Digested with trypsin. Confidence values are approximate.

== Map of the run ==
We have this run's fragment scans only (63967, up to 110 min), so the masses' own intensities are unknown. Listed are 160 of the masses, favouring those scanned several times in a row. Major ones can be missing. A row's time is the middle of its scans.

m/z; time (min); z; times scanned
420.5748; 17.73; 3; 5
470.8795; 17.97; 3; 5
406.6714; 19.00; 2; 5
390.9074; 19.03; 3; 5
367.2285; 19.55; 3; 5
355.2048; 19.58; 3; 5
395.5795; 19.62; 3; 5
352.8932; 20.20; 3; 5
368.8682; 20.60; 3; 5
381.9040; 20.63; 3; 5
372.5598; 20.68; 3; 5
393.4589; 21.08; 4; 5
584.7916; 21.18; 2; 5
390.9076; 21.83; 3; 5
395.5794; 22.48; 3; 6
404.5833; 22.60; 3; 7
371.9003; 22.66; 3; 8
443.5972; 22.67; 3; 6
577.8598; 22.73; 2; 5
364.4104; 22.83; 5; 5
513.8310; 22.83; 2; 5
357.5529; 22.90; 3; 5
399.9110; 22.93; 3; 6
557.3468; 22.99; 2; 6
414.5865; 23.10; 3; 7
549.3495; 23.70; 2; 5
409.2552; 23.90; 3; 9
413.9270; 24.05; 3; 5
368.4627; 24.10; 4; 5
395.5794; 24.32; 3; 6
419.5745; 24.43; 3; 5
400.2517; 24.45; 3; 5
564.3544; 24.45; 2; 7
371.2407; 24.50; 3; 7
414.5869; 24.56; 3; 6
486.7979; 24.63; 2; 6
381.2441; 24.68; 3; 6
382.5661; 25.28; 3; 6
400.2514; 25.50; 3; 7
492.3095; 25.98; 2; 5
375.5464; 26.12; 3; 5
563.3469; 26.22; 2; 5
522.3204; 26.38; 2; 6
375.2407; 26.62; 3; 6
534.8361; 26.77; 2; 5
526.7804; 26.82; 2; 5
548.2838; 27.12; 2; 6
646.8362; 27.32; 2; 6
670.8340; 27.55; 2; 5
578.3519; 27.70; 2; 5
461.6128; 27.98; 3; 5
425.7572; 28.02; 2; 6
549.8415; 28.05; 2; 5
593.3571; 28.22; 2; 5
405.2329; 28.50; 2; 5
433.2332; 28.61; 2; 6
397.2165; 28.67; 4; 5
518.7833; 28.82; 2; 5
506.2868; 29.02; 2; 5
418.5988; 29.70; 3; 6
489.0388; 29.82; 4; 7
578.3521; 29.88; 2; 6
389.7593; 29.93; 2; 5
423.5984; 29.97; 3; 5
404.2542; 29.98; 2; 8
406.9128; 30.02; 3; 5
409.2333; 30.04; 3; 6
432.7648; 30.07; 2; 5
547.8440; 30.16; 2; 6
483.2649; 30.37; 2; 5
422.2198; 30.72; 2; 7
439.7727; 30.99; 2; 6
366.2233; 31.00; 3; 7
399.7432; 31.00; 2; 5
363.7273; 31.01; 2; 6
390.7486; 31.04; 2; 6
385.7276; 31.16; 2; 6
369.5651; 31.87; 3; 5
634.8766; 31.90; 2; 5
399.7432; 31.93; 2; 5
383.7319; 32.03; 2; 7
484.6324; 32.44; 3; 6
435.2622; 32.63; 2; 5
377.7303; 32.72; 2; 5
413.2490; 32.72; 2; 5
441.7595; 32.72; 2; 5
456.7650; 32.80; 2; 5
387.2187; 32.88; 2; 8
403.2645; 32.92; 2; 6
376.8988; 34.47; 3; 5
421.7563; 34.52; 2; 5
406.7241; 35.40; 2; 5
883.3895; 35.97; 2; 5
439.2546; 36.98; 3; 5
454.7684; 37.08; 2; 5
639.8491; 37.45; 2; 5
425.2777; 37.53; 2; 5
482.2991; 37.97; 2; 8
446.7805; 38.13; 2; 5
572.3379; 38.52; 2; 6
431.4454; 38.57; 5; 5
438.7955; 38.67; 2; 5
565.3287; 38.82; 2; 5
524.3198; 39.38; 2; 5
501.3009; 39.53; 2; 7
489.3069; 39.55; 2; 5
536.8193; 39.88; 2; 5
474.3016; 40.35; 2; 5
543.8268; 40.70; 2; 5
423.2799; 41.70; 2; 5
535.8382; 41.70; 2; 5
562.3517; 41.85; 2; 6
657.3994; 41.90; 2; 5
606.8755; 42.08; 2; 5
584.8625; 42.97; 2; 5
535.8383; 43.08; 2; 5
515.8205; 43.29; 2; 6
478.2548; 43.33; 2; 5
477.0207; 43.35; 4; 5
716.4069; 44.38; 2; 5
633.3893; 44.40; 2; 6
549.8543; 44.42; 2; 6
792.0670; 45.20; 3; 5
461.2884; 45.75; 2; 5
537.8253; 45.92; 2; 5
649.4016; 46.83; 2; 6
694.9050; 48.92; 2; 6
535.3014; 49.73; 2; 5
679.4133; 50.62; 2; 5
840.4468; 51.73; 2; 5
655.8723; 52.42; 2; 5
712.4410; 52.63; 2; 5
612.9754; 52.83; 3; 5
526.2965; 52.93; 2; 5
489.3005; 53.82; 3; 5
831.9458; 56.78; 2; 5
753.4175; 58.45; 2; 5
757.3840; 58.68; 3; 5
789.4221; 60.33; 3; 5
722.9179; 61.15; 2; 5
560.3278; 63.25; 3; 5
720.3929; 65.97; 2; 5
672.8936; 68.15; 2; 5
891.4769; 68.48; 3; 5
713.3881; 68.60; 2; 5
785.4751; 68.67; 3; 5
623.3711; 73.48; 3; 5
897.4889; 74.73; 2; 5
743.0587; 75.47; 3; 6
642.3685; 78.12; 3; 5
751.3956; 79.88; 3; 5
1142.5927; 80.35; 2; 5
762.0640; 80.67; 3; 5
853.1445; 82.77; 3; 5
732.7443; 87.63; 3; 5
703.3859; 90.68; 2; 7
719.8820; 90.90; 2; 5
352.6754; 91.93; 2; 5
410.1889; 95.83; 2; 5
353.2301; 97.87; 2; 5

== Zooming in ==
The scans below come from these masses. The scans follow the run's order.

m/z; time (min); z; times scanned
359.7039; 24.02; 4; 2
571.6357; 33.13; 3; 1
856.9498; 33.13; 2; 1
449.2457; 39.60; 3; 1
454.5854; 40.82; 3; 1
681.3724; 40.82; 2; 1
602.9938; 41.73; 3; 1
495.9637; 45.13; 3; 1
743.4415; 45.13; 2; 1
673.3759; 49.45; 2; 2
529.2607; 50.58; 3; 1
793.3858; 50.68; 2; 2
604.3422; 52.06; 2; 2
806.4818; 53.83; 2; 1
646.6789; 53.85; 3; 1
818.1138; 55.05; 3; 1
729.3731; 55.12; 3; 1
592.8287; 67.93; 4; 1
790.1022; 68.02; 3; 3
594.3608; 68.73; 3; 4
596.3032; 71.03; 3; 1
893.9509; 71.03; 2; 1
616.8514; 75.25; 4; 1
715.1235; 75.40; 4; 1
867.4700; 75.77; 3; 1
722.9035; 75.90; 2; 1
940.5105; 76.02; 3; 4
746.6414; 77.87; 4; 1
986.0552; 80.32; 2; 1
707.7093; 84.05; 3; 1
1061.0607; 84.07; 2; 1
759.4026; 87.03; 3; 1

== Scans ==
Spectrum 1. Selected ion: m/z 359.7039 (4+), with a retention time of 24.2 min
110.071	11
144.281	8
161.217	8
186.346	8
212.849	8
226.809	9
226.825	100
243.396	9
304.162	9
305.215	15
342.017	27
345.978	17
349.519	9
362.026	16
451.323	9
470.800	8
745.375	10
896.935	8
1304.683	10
Peak identities: no assignments
Match: no confident match

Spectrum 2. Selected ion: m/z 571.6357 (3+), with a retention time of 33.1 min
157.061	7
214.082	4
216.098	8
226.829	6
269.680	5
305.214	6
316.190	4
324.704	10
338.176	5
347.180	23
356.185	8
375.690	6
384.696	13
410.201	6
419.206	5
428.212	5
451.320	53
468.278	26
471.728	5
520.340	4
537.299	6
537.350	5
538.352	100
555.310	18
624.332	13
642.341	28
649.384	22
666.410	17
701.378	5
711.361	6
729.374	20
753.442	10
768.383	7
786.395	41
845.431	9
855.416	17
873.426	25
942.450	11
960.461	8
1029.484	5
Peak identities:
- y1 +K[TMTpro], 451.320
- y2 +S, 538.352
- y2^2+, 269.680
- y3 +Q, 666.410
- y4 +S, 753.442
- b1 +[TMTpro]-Y, 468.278
- b2 +S, 555.310
- b3 +S, 642.341
- b4 +S, 729.374
- b5 +G, 786.395
- b6 +S, 873.426
- b7 +S, 960.461
- y2-H2O, 520.340
- y3-NH3, 649.384
- y3-H2O^2+, 324.704
- b2-H2O, 537.299
- b3-H2O, 624.332
- b4-H2O, 711.361
- b5-H2O, 768.383
- b6-H2O, 855.416
- b7-H2O, 942.450
- b8-H2O, 1029.484
- a4, 701.378
- a6, 845.431
- internal-SQ, 216.098
- intact tag, 305.214
Match: [TMTpro]-YSSSGSSSQSK[TMTpro]
Confidence: confident
Alternatives: none found

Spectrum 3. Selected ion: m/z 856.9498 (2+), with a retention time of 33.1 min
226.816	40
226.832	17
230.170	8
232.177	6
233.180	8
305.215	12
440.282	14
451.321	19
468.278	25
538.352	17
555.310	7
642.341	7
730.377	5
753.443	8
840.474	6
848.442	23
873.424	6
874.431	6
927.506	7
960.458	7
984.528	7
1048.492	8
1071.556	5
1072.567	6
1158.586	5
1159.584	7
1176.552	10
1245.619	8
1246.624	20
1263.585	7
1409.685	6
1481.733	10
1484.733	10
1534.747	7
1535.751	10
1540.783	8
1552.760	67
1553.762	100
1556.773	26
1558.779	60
The same neutral mass as scan 2, in a different charge state and at about the same time. Recurring here: that scan's b1, b2, b3, b6, b7, y1, y2 and y4.
Peak identities:
- y1 +K[TMTpro], 451.321
- y2 +S, 538.352
- y4 +SQ, 753.443
- y5 +S, 840.474
- y6 +S, 927.506
- y7 +G, 984.528
- y8 +S, 1071.556
- y9 +S, 1158.586
- y10 +S, 1245.619
- b1 +[TMTpro]-Y, 468.278
- b2 +S, 555.310
- b3 +S, 642.341
- b6 +SGS, 873.424
- b7 +S, 960.458
- a1, 440.282
- p-NH3^2+, 848.442
- intact tag, 305.215
- b6 isotope, 874.431
- y8 isotope, 1072.567
- y9 isotope, 1159.584
Match: [TMTpro]-YSSSGSSSQSK[TMTpro]
Confidence: confident
Alternatives: none found

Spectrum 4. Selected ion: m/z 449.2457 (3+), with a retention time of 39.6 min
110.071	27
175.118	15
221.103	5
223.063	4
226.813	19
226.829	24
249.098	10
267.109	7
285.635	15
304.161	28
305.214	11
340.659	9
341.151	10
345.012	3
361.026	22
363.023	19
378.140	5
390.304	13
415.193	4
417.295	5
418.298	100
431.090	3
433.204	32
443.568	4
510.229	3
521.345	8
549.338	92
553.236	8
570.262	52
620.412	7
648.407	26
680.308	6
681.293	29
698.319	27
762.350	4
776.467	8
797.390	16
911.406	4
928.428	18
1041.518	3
Peak identities:
- y1 +R, 175.118
- y2 +E, 304.161
- y3 +E, 433.204
- y4 +H, 570.262
- y4^2+, 285.635
- y5 +Q, 698.319
- y6 +V, 797.390
- y7 +M, 928.428
- b1 +[TMTpro]-L, 418.298
- b2 +M, 549.338
- b3 +V, 648.407
- b4 +Q, 776.467
- y3-H2O, 415.193
- y4-NH3, 553.236
- y5-H2O, 680.308
- y5-NH3, 681.293
- y5-H2O^2+, 340.659
- y5-NH3^2+, 341.151
- y7-NH3, 911.406
- a1, 390.304
- a2, 521.345
- a3, 620.412
- p-NH3^3+, 443.568
- internal-HE-H2O, 249.098
- internal-HE, 267.109
- imm. H, 110.071
- intact tag, 305.214
Match: [TMTpro]-LMVQHEER
Confidence: confident
Alternatives: none found

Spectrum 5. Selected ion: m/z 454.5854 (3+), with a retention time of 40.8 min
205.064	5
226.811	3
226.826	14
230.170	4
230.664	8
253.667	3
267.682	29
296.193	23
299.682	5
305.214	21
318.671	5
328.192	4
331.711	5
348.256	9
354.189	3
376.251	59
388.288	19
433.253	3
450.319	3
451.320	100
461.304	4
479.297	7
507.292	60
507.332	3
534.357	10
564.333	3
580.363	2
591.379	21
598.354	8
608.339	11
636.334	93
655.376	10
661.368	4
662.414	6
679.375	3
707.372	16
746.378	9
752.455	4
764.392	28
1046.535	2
Peak identities:
- y1 +K[TMTpro], 451.320
- y2 +M[Oxidation], 598.354
- y2^2+, 299.682
- y3 +G, 655.376
- y3^2+, 328.192
- b1 +[TMTpro]-A, 376.251
- b2 +M, 507.292
- b3 +E, 636.334
- b4 +A, 707.372
- b5 +G, 764.392
- y2-CH4SO, 534.357
- y2-CH4SO^2+, 267.682
- y3-CH4SO, 591.379
- y3-CH4SO^2+, 296.193
- y4-CH4SO, 662.414
- b5-H2O, 746.378
- a1, 348.256
- a2, 479.297
- a3, 608.339
- a4, 679.375
- p-CH4SO^3+, 433.253
- internal-GM[Oxidation], 205.064
- intact tag, 305.214
Match: [TMTpro]-AMEAGM[Oxidation]K[TMTpro]
Confidence: confident
Alternatives: none found

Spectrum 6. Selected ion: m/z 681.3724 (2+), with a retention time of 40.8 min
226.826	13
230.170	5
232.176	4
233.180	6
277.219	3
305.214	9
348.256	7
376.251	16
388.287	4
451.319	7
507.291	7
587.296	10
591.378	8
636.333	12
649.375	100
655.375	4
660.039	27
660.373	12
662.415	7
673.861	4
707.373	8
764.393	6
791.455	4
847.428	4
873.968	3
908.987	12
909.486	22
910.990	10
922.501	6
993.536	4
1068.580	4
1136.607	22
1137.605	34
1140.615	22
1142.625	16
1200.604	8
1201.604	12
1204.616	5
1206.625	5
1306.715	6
The same neutral mass as scan 5, at another charge and at about the same time. Recurring here: scan 5's b1, b2, b3, b4, b5, y1 and y3.
Peak identities:
- y1 +K[TMTpro], 451.319
- y3 +GM[Oxidation], 655.375
- b1 +[TMTpro]-A, 376.251
- b2 +M, 507.291
- b3 +E, 636.333
- b4 +A, 707.373
- b5 +G, 764.393
- y3-CH4SO, 591.378
- y4-CH4SO, 662.415
- y5-CH4SO, 791.455
- y6-CH4SO, 922.501
- b6-CH4SO, 847.428
- a1, 348.256
- p-CH4SO^2+, 649.375
- intact tag, 305.214
Match: [TMTpro]-AMEAGM[Oxidation]K[TMTpro]
Confidence: fairly confident
Alternatives: none found

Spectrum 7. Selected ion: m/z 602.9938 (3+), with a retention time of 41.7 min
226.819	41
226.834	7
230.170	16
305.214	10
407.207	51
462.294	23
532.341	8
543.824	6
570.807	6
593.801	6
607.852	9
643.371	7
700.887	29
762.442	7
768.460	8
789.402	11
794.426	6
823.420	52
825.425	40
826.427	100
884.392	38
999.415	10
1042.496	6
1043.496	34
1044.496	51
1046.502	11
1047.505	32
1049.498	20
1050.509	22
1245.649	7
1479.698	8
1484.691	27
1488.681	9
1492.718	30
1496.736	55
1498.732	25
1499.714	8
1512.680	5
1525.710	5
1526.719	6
Peak identities:
- y3 +MTR, 407.207
- y7, 884.392
- y8 +D, 999.415
- b3^2+ +[TMTpro]-AK[TMTpro]D, 462.294
- b4^2+ +Y, 543.824
- b5^2+ +Q, 607.852
- b6^2+ +A, 643.371
- b7^2+ +D, 700.887
- intact tag, 305.214
Match: [TMTpro]-AK[TMTpro]DYQADMTR
Confidence: confident
Alternatives: none found

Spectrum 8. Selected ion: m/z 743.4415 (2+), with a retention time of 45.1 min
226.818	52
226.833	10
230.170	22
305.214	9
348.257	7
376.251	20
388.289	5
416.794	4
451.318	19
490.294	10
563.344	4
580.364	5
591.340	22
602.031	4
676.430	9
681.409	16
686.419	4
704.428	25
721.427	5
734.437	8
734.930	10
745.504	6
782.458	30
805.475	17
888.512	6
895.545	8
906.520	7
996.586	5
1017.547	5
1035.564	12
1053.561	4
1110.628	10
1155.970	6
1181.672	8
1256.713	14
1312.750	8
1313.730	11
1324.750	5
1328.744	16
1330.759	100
Peak identities:
- y1 +K[TMTpro], 451.318
- y2 +E, 580.364
- y3 +T, 681.409
- y4 +T, 782.458
- y5 +I, 895.545
- y6 +T, 996.586
- y7 +N, 1110.628
- b1 +[TMTpro]-A, 376.251
- b2 +N, 490.294
- b3 +T, 591.340
- b4 +I, 704.428
- b5 +T, 805.475
- b6 +T, 906.520
- b7 +E, 1035.564
- b4-H2O, 686.419
- b6-H2O, 888.512
- b7-H2O, 1017.547
- a1, 348.257
- a3, 563.344
- a4, 676.430
- p-H2O^2+, 734.437
- p-NH3^2+, 734.930
- intact tag, 305.214
Match: [TMTpro]-ANTITTEK[TMTpro]
Confidence: confident
Alternatives: none found

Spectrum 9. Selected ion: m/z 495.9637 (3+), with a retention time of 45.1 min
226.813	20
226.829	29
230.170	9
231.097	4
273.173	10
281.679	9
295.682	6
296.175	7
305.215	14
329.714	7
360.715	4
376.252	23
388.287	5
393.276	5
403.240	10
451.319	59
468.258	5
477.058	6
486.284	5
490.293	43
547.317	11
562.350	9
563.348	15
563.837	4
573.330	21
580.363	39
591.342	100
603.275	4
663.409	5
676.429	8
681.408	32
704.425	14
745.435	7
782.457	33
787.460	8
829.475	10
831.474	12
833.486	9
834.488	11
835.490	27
Same neutral mass as scan 8, in a different charge state and at about the same time. Recurring here: scan 8's b1, b2, b3, b4, y1, y2, y3 and y4.
Peak identities:
- y1 +K[TMTpro], 451.319
- y2 +E, 580.363
- y3 +T, 681.408
- y4 +T, 782.457
- b1 +[TMTpro]-A, 376.252
- b2 +N, 490.293
- b3 +T, 591.342
- b4 +I, 704.425
- y2-H2O, 562.350
- y2-H2O^2+, 281.679
- b3-H2O, 573.330
- b5-H2O, 787.460
- a3, 563.348
- a4, 676.429
- internal-TE, 231.097
- intact tag, 305.215
Match: [TMTpro]-ANTITTEK[TMTpro]
Confidence: confident
Alternatives: none found

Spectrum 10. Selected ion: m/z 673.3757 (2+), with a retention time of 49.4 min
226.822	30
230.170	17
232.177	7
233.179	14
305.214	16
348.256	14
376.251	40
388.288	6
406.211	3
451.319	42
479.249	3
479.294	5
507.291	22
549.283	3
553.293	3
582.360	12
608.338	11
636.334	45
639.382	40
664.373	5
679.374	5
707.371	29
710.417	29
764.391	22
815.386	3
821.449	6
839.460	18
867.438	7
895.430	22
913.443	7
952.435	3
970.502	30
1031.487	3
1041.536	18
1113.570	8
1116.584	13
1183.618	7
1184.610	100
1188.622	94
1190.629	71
Against scan 6, the neutral mass is about 15.99 Da lighter. The peaks in common include that scan's b1, b2, b3, b4, b5 and y1. Shifted by that mass: that scan's y3 to 639.382.
Peak identities:
- y1 +K[TMTpro], 451.319
- y2 +M, 582.360
- y3 +G, 639.382
- y4 +A, 710.417
- y5 +E, 839.460
- y6 +M, 970.502
- b1 +[TMTpro]-A, 376.251
- b2 +M, 507.291
- b3 +E, 636.334
- b4 +A, 707.371
- b5 +G, 764.391
- b6 +M, 895.430
- y5-H2O, 821.449
- a1, 348.256
- a2, 479.294
- a3, 608.338
- a4, 679.374
- a6, 867.438
- p-H2O^2+, 664.373
- intact tag, 305.214
Match: [TMTpro]-AMEAGMK[TMTpro]
Confidence: confident
Alternatives: none found

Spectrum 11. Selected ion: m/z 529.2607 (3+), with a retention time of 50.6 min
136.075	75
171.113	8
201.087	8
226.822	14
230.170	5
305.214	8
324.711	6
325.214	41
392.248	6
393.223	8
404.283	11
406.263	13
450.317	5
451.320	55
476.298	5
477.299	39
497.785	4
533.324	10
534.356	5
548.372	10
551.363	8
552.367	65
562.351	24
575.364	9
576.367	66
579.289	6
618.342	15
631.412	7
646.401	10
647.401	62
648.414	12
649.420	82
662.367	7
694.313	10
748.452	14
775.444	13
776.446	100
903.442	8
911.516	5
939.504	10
Peak identities:
- y3 +AFR, 393.223
- y5 +AD, 579.289
- y6 +D, 694.313
- b1 +[TMTpro]-V, 404.283
- b2 +E, 533.324
- b3 +E, 662.367
- intact tag, 305.214
Match: [TMTpro]-VEETEDADAFR
Confidence: fairly confident
Alternatives: none found

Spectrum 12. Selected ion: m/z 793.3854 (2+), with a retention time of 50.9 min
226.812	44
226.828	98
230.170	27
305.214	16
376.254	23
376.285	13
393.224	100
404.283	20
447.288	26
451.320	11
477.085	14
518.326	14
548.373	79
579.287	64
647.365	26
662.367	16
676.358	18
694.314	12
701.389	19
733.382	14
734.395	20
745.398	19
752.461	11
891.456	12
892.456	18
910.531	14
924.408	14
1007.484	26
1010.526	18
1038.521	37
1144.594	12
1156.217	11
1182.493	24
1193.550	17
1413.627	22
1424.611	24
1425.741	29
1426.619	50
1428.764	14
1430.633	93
The same neutral mass as scan 11, in a different charge state and at about the same time. The peaks in common include that scan's b1, b3, y3, y5 and y6.
Peak identities:
- y3 +AFR, 393.224
- y5 +AD, 579.287
- y6 +D, 694.314
- y8 +TE, 924.408
- y10 +EE, 1182.493
- b1 +[TMTpro]-V, 404.283
- b3 +EE, 662.367
- b5 +TE, 892.456
- b6 +D, 1007.484
- b8 +AD, 1193.550
- b4-H2O, 745.398
- a1, 376.285
- intact tag, 305.214
Match: [TMTpro]-VEETEDADAFR
Confidence: confident
Alternatives: none found

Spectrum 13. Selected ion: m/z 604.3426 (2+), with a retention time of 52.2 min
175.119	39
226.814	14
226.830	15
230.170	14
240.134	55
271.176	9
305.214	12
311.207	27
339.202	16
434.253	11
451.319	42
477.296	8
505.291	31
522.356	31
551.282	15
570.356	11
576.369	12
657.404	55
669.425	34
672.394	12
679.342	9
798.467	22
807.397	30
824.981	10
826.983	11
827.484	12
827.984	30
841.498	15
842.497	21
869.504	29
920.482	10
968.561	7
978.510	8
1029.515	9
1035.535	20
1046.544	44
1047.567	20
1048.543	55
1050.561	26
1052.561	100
Peak identities:
- y1 +R, 175.119
- y6, 657.404
- b2 +[TMTpro]-MD, 551.282
- b3 +Q, 679.342
- b5 +AG, 807.397
- b6 +I, 920.482
- y2-NH3, 271.176
- intact tag, 305.214
Match: [TMTpro]-MDQAGIIR
Confidence: confident
Alternatives: none found

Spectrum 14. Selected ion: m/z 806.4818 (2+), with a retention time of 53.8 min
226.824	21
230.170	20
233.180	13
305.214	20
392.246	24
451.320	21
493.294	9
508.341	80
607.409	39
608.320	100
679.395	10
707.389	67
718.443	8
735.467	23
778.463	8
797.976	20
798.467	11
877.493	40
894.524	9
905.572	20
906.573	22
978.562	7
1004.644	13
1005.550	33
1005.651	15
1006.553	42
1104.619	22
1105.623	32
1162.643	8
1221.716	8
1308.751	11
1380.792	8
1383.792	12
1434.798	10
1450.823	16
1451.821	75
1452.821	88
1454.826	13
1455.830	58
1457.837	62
Peak identities:
- y1 +K[TMTpro], 451.320
- y2 +G, 508.341
- y3 +V, 607.409
- y4 +Q, 735.467
- y6 +VA, 905.572
- y7 +V, 1004.644
- b1 +[TMTpro]-S, 392.246
- b2 +T, 493.294
- b3 +D, 608.320
- b4 +V, 707.389
- b6 +VA, 877.493
- b7 +Q, 1005.550
- b8 +V, 1104.619
- y4-NH3, 718.443
- a4, 679.395
- intact tag, 305.214
- y6 isotope, 906.573
- y7 isotope, 1005.651
- b7 isotope, 1006.553
Match: [TMTpro]-STDVVAQVGK[TMTpro]
Confidence: confident
Alternatives: none found

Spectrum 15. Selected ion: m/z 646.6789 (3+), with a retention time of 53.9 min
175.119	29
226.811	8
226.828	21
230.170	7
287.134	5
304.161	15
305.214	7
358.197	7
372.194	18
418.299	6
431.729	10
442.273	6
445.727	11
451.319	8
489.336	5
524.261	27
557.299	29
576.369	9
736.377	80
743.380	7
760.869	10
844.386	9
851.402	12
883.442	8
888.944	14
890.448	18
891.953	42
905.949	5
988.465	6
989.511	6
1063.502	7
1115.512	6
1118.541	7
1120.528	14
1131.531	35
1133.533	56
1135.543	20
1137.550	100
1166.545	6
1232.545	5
Peak identities:
- y1 +R, 175.119
- y2 +E, 304.161
- y9^2+, 524.261
- y14^2+, 760.869
- b1 +[TMTpro]-I, 418.299
- b2 +A, 489.336
- b3 +S, 576.369
- y2-NH3, 287.134
- y7-NH3, 844.386
- y11-NH3, 1232.545
- intact tag, 305.214
Match: [TMTpro]-IASLSDSVSNAREER
Confidence: fairly confident
Alternatives: none found
Probably co-isolated: [TMTpro]-HDWFVER/2 at m/z 646.84, with b2 557.299, y5 736.377, b3 743.380, y6 851.402, b4 890.448, b5 989.511

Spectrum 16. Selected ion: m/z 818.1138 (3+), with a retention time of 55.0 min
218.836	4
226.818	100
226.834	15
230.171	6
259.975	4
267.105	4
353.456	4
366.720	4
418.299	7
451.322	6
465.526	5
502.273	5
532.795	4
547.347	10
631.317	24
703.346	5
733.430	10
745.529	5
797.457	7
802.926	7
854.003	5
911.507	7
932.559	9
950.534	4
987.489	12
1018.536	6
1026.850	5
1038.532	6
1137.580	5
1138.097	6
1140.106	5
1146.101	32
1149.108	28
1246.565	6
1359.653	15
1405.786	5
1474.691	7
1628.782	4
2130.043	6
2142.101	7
Peak identities:
- y4, 502.273
- y5 +E, 631.317
- y8 +QID, 987.489
- y11 +SGD, 1246.565
- y12 +I, 1359.653
- y13 +D, 1474.691
- b1 +[TMTpro]-I, 418.299
- b5^2+, 547.347
- b9^2+, 733.430
- b10^2+ +Q, 797.457
- b11^2+ +I, 854.003
- b12^2+ +D, 911.507
Match: [TMTpro]-IAGK[TMTpro]DISGDQIDENVNR
Confidence: confident
Alternatives: none found

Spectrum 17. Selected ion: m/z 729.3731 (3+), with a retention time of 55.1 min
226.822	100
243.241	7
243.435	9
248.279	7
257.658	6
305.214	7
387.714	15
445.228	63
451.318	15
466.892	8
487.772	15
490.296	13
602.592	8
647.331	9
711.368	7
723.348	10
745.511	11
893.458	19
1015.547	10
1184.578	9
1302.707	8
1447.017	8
Peak identities:
- y7, 723.348
- y9 +GI, 893.458
- y11 +YQ, 1184.578
- b2 +[TMTpro]-GQ, 490.296
- b4^2+ +HF, 387.714
- b5^2+ +D, 445.228
- b8^2+ +IYQ, 647.331
- intact tag, 305.214
Match: [TMTpro]-GQHFDIYQGIGPEAGHR
Confidence: fairly confident
Alternatives: none found

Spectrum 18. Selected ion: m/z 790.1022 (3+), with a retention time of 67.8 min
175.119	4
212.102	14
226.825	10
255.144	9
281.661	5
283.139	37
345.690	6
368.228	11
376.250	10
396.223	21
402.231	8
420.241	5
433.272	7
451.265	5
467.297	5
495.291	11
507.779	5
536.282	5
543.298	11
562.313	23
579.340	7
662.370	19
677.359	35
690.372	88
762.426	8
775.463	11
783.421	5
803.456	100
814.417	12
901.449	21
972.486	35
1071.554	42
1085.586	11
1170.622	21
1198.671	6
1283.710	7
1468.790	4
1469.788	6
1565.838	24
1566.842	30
Peak identities:
- y1 +R, 175.119
- y3 +YI, 451.265
- y5 +PE, 677.359
- y6 +H, 814.417
- y7 +S, 901.449
- y8 +A, 972.486
- y9 +V, 1071.554
- y9^2+, 536.282
- y10 +V, 1170.622
- y11 +L, 1283.710
- y14 +GGA, 1468.790
- y15 +P, 1565.838
- y15^2+, 783.421
- b1 +[TMTpro]-A, 376.250
- b2 +G, 433.272
- b3 +E, 562.313
- b4 +Q, 690.372
- b5 +I, 803.456
- b9, 1085.586
- b10 +L, 1198.671
- a5, 775.463
- internal-PGG, 212.102
- internal-PGGA, 283.139
- internal-QIPG, 396.223
- internal-PGGALV, 495.291
- y14 isotope, 1469.788
- y15 isotope, 1566.842
Match: [TMTpro]-AGEQIPGGALVVASHPEYIR
Confidence: confident
Alternatives: none found

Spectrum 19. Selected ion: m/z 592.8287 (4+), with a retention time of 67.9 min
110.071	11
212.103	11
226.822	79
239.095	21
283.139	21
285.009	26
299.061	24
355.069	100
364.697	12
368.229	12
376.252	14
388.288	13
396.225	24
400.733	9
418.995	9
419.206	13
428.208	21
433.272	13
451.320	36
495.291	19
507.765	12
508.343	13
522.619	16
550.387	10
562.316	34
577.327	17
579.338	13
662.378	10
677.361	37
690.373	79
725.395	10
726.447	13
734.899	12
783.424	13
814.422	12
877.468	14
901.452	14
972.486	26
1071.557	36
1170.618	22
Same neutral mass as scan 18, at another charge and at about the same time. The peaks in common include that scan's b4, y5, y6, y7, y8, y9, y10 and y15^2+.
Peak identities:
- y5, 677.361
- y6 +H, 814.422
- y7 +S, 901.452
- y8 +A, 972.486
- y9 +V, 1071.557
- y10 +V, 1170.618
- y14^2+, 734.899
- y15^2+ +P, 783.424
- y15^3+, 522.619
- b1 +[TMTpro]-A, 376.252
- b2 +G, 433.272
- b3 +E, 562.316
- b4 +Q, 690.373
- a4, 662.378
- internal-PGG, 212.103
- internal-PGGA, 283.139
- internal-QIPG, 396.225
- internal-PGGALV, 495.291
- imm. H, 110.071
Match: [TMTpro]-AGEQIPGGALVVASHPEYIR
Confidence: confident
Alternatives: none found

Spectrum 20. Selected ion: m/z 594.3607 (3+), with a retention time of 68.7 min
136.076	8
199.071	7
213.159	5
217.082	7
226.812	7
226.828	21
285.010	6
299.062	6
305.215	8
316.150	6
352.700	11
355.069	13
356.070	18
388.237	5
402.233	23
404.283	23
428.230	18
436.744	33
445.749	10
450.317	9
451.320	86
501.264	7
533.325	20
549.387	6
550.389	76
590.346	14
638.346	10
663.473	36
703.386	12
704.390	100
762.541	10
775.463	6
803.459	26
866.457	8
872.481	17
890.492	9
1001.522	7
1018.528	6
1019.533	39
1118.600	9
Peak identities:
- y1 +K[TMTpro], 451.320
- y2 +V, 550.389
- y3 +L, 663.473
- y4 +V, 762.541
- b1 +[TMTpro]-V, 404.283
- b2 +E, 533.325
- b3 +G, 590.346
- b4 +N, 704.390
- b5 +V, 803.459
- b6 +S, 890.492
- b7 +E, 1019.533
- b8 +V, 1118.600
- b6-H2O, 872.481
- b7-H2O, 1001.522
- a5, 775.463
- internal-SE-H2O, 199.071
- internal-VL, 213.159
- internal-SE, 217.082
- internal-VSE, 316.150
- intact tag, 305.215
Match: [TMTpro]-VEGNVSEVLVK[TMTpro]
Confidence: confident
Alternatives: none found

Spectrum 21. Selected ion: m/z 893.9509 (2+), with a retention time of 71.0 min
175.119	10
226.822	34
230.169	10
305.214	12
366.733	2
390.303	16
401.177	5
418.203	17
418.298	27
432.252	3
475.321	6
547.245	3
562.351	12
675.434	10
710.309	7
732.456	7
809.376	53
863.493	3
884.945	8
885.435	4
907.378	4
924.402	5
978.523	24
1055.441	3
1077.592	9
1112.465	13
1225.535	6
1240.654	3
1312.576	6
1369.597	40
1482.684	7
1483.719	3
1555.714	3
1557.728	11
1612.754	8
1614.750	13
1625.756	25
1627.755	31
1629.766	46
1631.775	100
Peak identities:
- y1 +R, 175.119
- y3 +NE, 418.203
- y4 +E, 547.245
- y5 +Y, 710.309
- y6 +V, 809.376
- y7 +D, 924.402
- y8 +M, 1055.441
- y9 +G, 1112.465
- y11 +SL, 1312.576
- y12 +G, 1369.597
- b1 +[TMTpro]-I, 418.298
- b2 +G, 475.321
- b3 +S, 562.351
- b4 +L, 675.434
- b5 +G, 732.456
- b6 +M, 863.493
- b7 +D, 978.523
- b8 +V, 1077.592
- b9 +Y, 1240.654
- y3-NH3, 401.177
- y7-NH3, 907.378
- a1, 390.303
- p-H2O^2+, 884.945
- p-NH3^2+, 885.435
- intact tag, 305.214
Match: [TMTpro]-IGSLGMDVYENER
Confidence: confident
Alternatives: none found

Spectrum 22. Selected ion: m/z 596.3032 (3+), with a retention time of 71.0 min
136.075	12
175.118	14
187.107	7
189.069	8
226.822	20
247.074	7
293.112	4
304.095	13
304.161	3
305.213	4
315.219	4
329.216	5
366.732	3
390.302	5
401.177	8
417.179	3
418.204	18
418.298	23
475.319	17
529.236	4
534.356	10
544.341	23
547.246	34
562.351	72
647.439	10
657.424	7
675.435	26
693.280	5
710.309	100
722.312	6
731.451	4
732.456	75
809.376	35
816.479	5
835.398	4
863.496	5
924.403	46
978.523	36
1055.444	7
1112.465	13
The same neutral mass as scan 21, in a different charge state and at about the same time. Shared peaks include that scan's y1, y3, y4, y5, y6, y7, y8 and y9.
Peak identities:
- y1 +R, 175.118
- y2 +E, 304.161
- y3 +N, 418.204
- y4 +E, 547.246
- y5 +Y, 710.309
- y6 +V, 809.376
- y7 +D, 924.403
- y8 +M, 1055.444
- y9 +G, 1112.465
- b1 +[TMTpro]-I, 418.298
- b2 +G, 475.319
- b3 +S, 562.351
- b4 +L, 675.435
- b5 +G, 732.456
- b6 +M, 863.496
- b7 +D, 978.523
- y3-NH3, 401.177
- y4-H2O, 529.236
- y5-NH3, 693.280
- b3-H2O, 544.341
- b4-H2O, 657.424
- a1, 390.302
- a3, 534.356
- a4, 647.439
- internal-GM, 189.069
- internal-MD, 247.074
- internal-YE, 293.112
- internal-GMD, 304.095
- internal-LGMD, 417.179
- imm. Y, 136.075
- intact tag, 305.213
Match: [TMTpro]-IGSLGMDVYENER
Confidence: confident
Alternatives: none found

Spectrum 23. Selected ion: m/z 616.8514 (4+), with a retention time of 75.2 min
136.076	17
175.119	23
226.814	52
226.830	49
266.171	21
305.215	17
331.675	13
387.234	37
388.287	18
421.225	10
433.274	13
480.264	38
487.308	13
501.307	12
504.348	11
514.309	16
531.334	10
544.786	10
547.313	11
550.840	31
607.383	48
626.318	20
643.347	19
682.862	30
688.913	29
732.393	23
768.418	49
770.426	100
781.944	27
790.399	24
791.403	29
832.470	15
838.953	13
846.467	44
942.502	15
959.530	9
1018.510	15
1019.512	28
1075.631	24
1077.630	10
Peak identities:
- y1 +R, 175.119
- y4 +SLR, 531.334
- y4^2+, 266.171
- y6^2+ +LE, 387.234
- y8 +GE, 959.530
- y8^2+, 480.264
- y9^2+ +E, 544.786
- y10^2+ +Y, 626.318
- y11^2+ +I, 682.862
- y12^2+ +V, 732.393
- y14^2+ +NV, 838.953
- b6^2+, 501.307
- b7^2+ +V, 550.840
- b8^2+ +I, 607.383
- b9^2+ +Y, 688.913
- b11^2+ +EG, 781.944
- b12^2+ +E, 846.467
- y4-NH3, 514.309
- y5-NH3, 643.347
- y8-NH3, 942.502
- imm. Y, 136.076
- intact tag, 305.215
Match: [TMTpro]-VLRDNVVIYEGELESLRR
Confidence: confident
Alternatives: none found

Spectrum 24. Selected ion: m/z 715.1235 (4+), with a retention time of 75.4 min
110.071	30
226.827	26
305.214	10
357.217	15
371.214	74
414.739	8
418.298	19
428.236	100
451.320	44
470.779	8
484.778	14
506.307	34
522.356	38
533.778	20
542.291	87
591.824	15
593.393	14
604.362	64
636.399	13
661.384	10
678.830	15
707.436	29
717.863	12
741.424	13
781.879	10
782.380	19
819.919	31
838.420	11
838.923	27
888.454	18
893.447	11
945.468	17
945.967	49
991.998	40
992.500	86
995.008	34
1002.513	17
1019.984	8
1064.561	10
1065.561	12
Peak identities:
- y1 +K[TMTpro], 451.320
- y2 +A, 522.356
- y3 +A, 593.393
- y4 +N, 707.436
- y11^2+, 781.879
- y12^2+ +L, 838.420
- y14^2+ +DV, 945.468
- b1 +[TMTpro]-L, 418.298
- b3 +GE, 604.362
- b4 +H, 741.424
- b4^2+, 371.214
- b5^2+ +N, 428.236
- b6^2+ +I, 484.778
- b7^2+ +D, 542.291
- b8^2+ +V, 591.824
- b7-H2O, 1065.561
- b7-NH3^2+, 533.778
- imm. H, 110.071
- intact tag, 305.214
Match: [TMTpro]-LGEHNIDVLEGNEQFINAAK[TMTpro], carrying a potassium ion in place of a proton (+37.956 Da) at an undetermined site
Confidence: fairly confident
Alternatives: none found

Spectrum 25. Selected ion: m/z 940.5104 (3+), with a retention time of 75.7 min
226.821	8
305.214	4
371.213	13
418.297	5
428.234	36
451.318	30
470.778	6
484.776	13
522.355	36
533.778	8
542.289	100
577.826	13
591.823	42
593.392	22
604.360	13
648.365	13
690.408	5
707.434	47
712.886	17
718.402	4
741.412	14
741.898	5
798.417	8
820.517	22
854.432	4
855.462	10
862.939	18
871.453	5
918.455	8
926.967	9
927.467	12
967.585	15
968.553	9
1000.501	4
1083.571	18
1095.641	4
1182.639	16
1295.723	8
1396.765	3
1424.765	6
Relative to scan 24, the neutral mass is about 37.96 Da lighter. Shared peaks include that scan's b5^2+, b6^2+, b7^2+, b8^2+, y1, y2, y3 and y4.
Peak identities:
- y1 +K[TMTpro], 451.318
- y2 +A, 522.355
- y3 +A, 593.392
- y4 +N, 707.434
- y5 +I, 820.517
- y6 +F, 967.585
- y7 +Q, 1095.641
- b1 +[TMTpro]-L, 418.297
- b3 +GE, 604.360
- b4 +H, 741.412
- b4^2+, 371.213
- b5 +N, 855.462
- b5^2+, 428.234
- b6 +I, 968.553
- b6^2+, 484.776
- b7 +D, 1083.571
- b7^2+, 542.289
- b8 +V, 1182.639
- b8^2+, 591.823
- b9 +L, 1295.723
- b9^2+, 648.365
- b10 +E, 1424.765
- b10^2+, 712.886
- b12^2+ +GN, 798.417
- b13^2+ +E, 862.939
- b14^2+ +Q, 926.967
- b15^2+ +F, 1000.501
- y4-NH3, 690.408
- b7-NH3^2+, 533.778
- b13-NH3^2+, 854.432
- b14-NH3^2+, 918.455
- a10, 1396.765
- intact tag, 305.214
- b14^2+ isotope, 927.467
Match: [TMTpro]-LGEHNIDVLEGNEQFINAAK[TMTpro]
Confidence: confident
Alternatives: none found

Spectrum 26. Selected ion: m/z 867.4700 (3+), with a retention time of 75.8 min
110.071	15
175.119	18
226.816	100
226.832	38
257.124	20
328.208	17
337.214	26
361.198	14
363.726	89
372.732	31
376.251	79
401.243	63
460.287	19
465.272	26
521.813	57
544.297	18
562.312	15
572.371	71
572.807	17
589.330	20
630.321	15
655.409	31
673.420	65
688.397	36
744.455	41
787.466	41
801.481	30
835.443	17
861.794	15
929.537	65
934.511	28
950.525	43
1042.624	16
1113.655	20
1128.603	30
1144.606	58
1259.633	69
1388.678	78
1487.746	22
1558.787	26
Peak identities:
- y1 +R, 175.119
- y4 +TLA, 460.287
- y5 +E, 589.330
- y6 +V, 688.397
- y7 +V, 787.466
- y8 +Y, 950.525
- y9^2+ +H, 544.297
- y10 +G, 1144.606
- y10^2+, 572.807
- y11 +N[Deamidated], 1259.633
- y11^2+, 630.321
- y12 +E, 1388.678
- y13 +V, 1487.746
- y14 +A, 1558.787
- b1 +[TMTpro]-A, 376.251
- b3 +PV, 572.371
- b4 +T, 673.420
- b5 +A, 744.455
- b6 +G, 801.481
- b7 +Q, 929.537
- b8 +L, 1042.624
- b9 +A, 1113.655
- b4-H2O, 655.409
- p-NH3^3+, 861.794
- internal-AGQ, 257.124
- imm. H, 110.071
Match: [TMTpro]-APVTAGQLAVEN[Deamidated]GHYVVETLAR
Confidence: confident
Alternatives: none found

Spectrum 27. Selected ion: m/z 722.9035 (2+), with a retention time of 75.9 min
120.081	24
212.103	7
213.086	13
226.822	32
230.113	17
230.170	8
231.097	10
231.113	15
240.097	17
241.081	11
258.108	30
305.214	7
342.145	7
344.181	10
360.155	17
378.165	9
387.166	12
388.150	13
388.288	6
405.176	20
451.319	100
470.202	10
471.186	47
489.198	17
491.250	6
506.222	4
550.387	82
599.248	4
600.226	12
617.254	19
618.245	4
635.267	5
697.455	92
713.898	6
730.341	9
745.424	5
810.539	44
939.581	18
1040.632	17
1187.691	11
Peak identities:
- y1 +K[TMTpro], 451.319
- y2 +V, 550.387
- y3 +F, 697.455
- y4 +L, 810.539
- y5 +E, 939.581
- y6 +T, 1040.632
- y7 +F, 1187.691
- b2 +QE, 258.108
- b3 +F, 405.176
- b4 +T, 506.222
- b5 +E, 635.267
- b2-H2O, 240.097
- b2-NH3, 241.081
- b3-H2O, 387.166
- b3-NH3, 388.150
- b4-NH3, 489.198
- b5-H2O, 617.254
- b5-NH3, 618.245
- b6-H2O, 730.341
- a2, 230.113
- p-H2O^2+, 713.898
- internal-TE-H2O, 213.086
- internal-TE, 231.097
- internal-TEL, 344.181
- internal-EFT-H2O, 360.155
- internal-EFT, 378.165
- internal-FTEL, 491.250
- imm. F, 120.081
- intact tag, 305.214
Match: QEFTELFVK[TMTpro]
Confidence: confident
Alternatives: none found

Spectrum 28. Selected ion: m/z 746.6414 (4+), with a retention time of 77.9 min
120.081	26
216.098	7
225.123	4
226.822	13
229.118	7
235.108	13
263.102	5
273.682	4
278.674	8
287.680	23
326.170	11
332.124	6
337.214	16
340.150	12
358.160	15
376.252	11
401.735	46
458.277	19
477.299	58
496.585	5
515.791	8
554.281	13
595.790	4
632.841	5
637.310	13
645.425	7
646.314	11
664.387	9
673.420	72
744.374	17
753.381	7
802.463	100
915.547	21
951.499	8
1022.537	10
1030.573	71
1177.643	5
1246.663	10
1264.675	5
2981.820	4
Peak identities:
- y6, 664.387
- y9 +GTE, 951.499
- y10 +A, 1022.537
- b8^2+, 595.790
- b9^2+ +T, 646.314
- b11^2+ +IT, 753.381
- b9-H2O^2+, 637.310
- b11-H2O^2+, 744.374
- imm. F, 120.081
Match: [TMTpro]-SHINFDDGTITIETIAGTEPAAHLR
Confidence: fairly confident
Alternatives: none found

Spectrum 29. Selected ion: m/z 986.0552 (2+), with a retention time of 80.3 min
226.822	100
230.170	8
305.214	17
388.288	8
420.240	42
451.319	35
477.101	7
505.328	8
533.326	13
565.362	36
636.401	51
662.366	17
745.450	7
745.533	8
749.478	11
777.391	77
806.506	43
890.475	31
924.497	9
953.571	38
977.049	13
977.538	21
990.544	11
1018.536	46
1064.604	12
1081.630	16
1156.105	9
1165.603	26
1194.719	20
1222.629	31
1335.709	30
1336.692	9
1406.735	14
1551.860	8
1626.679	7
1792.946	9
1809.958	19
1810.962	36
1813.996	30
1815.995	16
Peak identities:
- y1 +K[TMTpro], 451.319
- y2 +N, 565.362
- y3 +A, 636.401
- y4 +I, 749.478
- y5 +G, 806.506
- y6 +F, 953.571
- y7 +Q, 1081.630
- y8 +L, 1194.719
- y11 +LED, 1551.860
- b1 +[TMTpro]-D, 420.240
- b2 +L, 533.326
- b3 +E, 662.366
- b4 +D, 777.391
- b5 +L, 890.475
- b6 +Q, 1018.536
- b7 +F, 1165.603
- b8 +G, 1222.629
- b9 +I, 1335.709
- b10 +A, 1406.735
- y7-NH3, 1064.604
- a2, 505.328
- a6, 990.544
- p-H2O^2+, 977.049
- p-NH3^2+, 977.538
- intact tag, 305.214
Match: [TMTpro]-DLEDLQFGIANK[TMTpro]
Confidence: confident
Alternatives: none found

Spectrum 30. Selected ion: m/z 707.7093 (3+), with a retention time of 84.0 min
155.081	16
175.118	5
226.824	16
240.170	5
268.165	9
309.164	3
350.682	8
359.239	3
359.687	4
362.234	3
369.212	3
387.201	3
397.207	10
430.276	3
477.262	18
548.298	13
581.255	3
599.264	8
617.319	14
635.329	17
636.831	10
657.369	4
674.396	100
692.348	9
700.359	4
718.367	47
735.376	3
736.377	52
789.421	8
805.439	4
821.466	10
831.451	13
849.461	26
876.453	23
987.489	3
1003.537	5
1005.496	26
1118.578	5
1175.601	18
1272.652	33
Peak identities:
- y1 +R, 175.118
- y3 +AL, 359.239
- y4 +A, 430.276
- y6 +PF, 674.396
- y7 +D, 789.421
- y8 +S, 876.453
- y9 +E, 1005.496
- y10 +I, 1118.578
- y11 +G, 1175.601
- y12 +P, 1272.652
- y12^2+, 636.831
- b1 +[TMTpro]-G, 362.234
- b2 +D, 477.262
- b3 +A, 548.298
- b4 +S, 635.329
- b5 +T, 736.377
- b6 +L, 849.461
- b8 +PG, 1003.537
- y6-NH3, 657.369
- y9-H2O, 987.489
- y14-NH3^2+, 735.376
- b4-H2O, 617.319
- b5-H2O, 718.367
- b6-H2O, 831.451
- a6, 821.466
- internal-PG, 155.081
- internal-LPG, 268.165
- internal-TLPG, 369.212
- internal-PFAA, 387.201
- internal-PGIE, 397.207
- internal-PGIESD, 599.264
Match: [TMTpro]-GDASTLPGIESDPFAALR
Confidence: confident
Alternatives: none found

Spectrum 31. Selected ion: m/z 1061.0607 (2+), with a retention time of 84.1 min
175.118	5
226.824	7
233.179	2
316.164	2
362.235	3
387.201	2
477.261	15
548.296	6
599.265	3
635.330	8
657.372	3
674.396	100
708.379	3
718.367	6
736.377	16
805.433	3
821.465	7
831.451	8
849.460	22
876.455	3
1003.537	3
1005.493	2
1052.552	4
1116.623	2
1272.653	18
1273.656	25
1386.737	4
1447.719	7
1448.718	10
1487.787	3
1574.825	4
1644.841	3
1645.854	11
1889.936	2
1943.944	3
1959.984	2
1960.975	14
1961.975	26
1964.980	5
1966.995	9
Same neutral mass as scan 30, at another charge and at about the same time. Recurring here: scan 30's b5, b6, b8, y1, y6, y8, y9 and y12.
Peak identities:
- y1 +R, 175.118
- y6, 674.396
- y8 +SD, 876.455
- y9 +E, 1005.493
- y12 +PGI, 1272.653
- y16, 1644.841
- b1 +[TMTpro]-G, 362.235
- b2 +D, 477.261
- b3 +A, 548.296
- b4 +S, 635.330
- b5 +T, 736.377
- b6 +L, 849.460
- b8 +PG, 1003.537
- b9 +I, 1116.623
- b12 +ESD, 1447.719
- y6-NH3, 657.372
- b5-H2O, 718.367
- b6-H2O, 831.451
- a5, 708.379
- a6, 821.465
- p-NH3^2+, 1052.552
- internal-PFA, 316.164
- internal-PFAA, 387.201
- internal-PGIESD, 599.265
- y12 isotope, 1273.656
- b12 isotope, 1448.718
Match: [TMTpro]-GDASTLPGIESDPFAALR
Confidence: confident
Alternatives: none found

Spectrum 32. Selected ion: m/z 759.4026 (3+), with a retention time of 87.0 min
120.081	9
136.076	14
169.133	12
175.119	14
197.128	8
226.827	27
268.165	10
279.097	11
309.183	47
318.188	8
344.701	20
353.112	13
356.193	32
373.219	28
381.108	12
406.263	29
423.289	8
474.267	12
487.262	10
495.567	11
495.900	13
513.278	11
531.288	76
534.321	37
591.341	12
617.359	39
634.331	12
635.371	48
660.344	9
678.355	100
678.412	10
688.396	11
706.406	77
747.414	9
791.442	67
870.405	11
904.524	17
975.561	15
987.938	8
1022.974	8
Peak identities: no assignments
Match: unassigned

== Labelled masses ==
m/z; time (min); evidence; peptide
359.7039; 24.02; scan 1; unknown
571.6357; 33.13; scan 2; [TMTpro]-YSSSGSSSQSK[TMTpro]
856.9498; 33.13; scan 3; [TMTpro]-YSSSGSSSQSK[TMTpro]
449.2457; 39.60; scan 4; [TMTpro]-LMVQHEER
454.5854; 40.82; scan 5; [TMTpro]-AMEAGM[Oxidation]K[TMTpro]
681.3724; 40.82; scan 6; [TMTpro]-AMEAGM[Oxidation]K[TMTpro]
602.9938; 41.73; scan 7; [TMTpro]-AK[TMTpro]DYQADMTR
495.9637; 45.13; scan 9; [TMTpro]-ANTITTEK[TMTpro]
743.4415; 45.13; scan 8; [TMTpro]-ANTITTEK[TMTpro]
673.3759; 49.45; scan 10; [TMTpro]-AMEAGMK[TMTpro]
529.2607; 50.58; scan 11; [TMTpro]-VEETEDADAFR
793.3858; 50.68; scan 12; [TMTpro]-VEETEDADAFR
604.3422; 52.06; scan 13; [TMTpro]-MDQAGIIR
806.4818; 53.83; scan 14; [TMTpro]-STDVVAQVGK[TMTpro]
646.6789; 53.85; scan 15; [TMTpro]-IASLSDSVSNAREER
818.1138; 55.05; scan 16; [TMTpro]-IAGK[TMTpro]DISGDQIDENVNR
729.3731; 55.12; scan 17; [TMTpro]-GQHFDIYQGIGPEAGHR
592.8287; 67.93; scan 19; [TMTpro]-AGEQIPGGALVVASHPEYIR
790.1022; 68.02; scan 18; [TMTpro]-AGEQIPGGALVVASHPEYIR
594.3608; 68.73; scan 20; [TMTpro]-VEGNVSEVLVK[TMTpro]
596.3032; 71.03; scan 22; [TMTpro]-IGSLGMDVYENER
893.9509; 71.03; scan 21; [TMTpro]-IGSLGMDVYENER
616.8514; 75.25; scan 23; [TMTpro]-VLRDNVVIYEGELESLRR
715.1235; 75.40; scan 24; [TMTpro]-LGEHNIDVLEGNEQFINAAK[TMTpro] with a potassium ion in place of a proton (+37.956 Da) (unlocalised)
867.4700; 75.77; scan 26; [TMTpro]-APVTAGQLAVEN[Deamidated]GHYVVETLAR
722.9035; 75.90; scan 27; QEFTELFVK[TMTpro]
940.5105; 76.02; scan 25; [TMTpro]-LGEHNIDVLEGNEQFINAAK[TMTpro]
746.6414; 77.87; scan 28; [TMTpro]-SHINFDDGTITIETIAGTEPAAHLR
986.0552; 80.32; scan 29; [TMTpro]-DLEDLQFGIANK[TMTpro]
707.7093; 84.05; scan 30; [TMTpro]-GDASTLPGIESDPFAALR
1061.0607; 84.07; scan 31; [TMTpro]-GDASTLPGIESDPFAALR
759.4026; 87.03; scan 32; unknown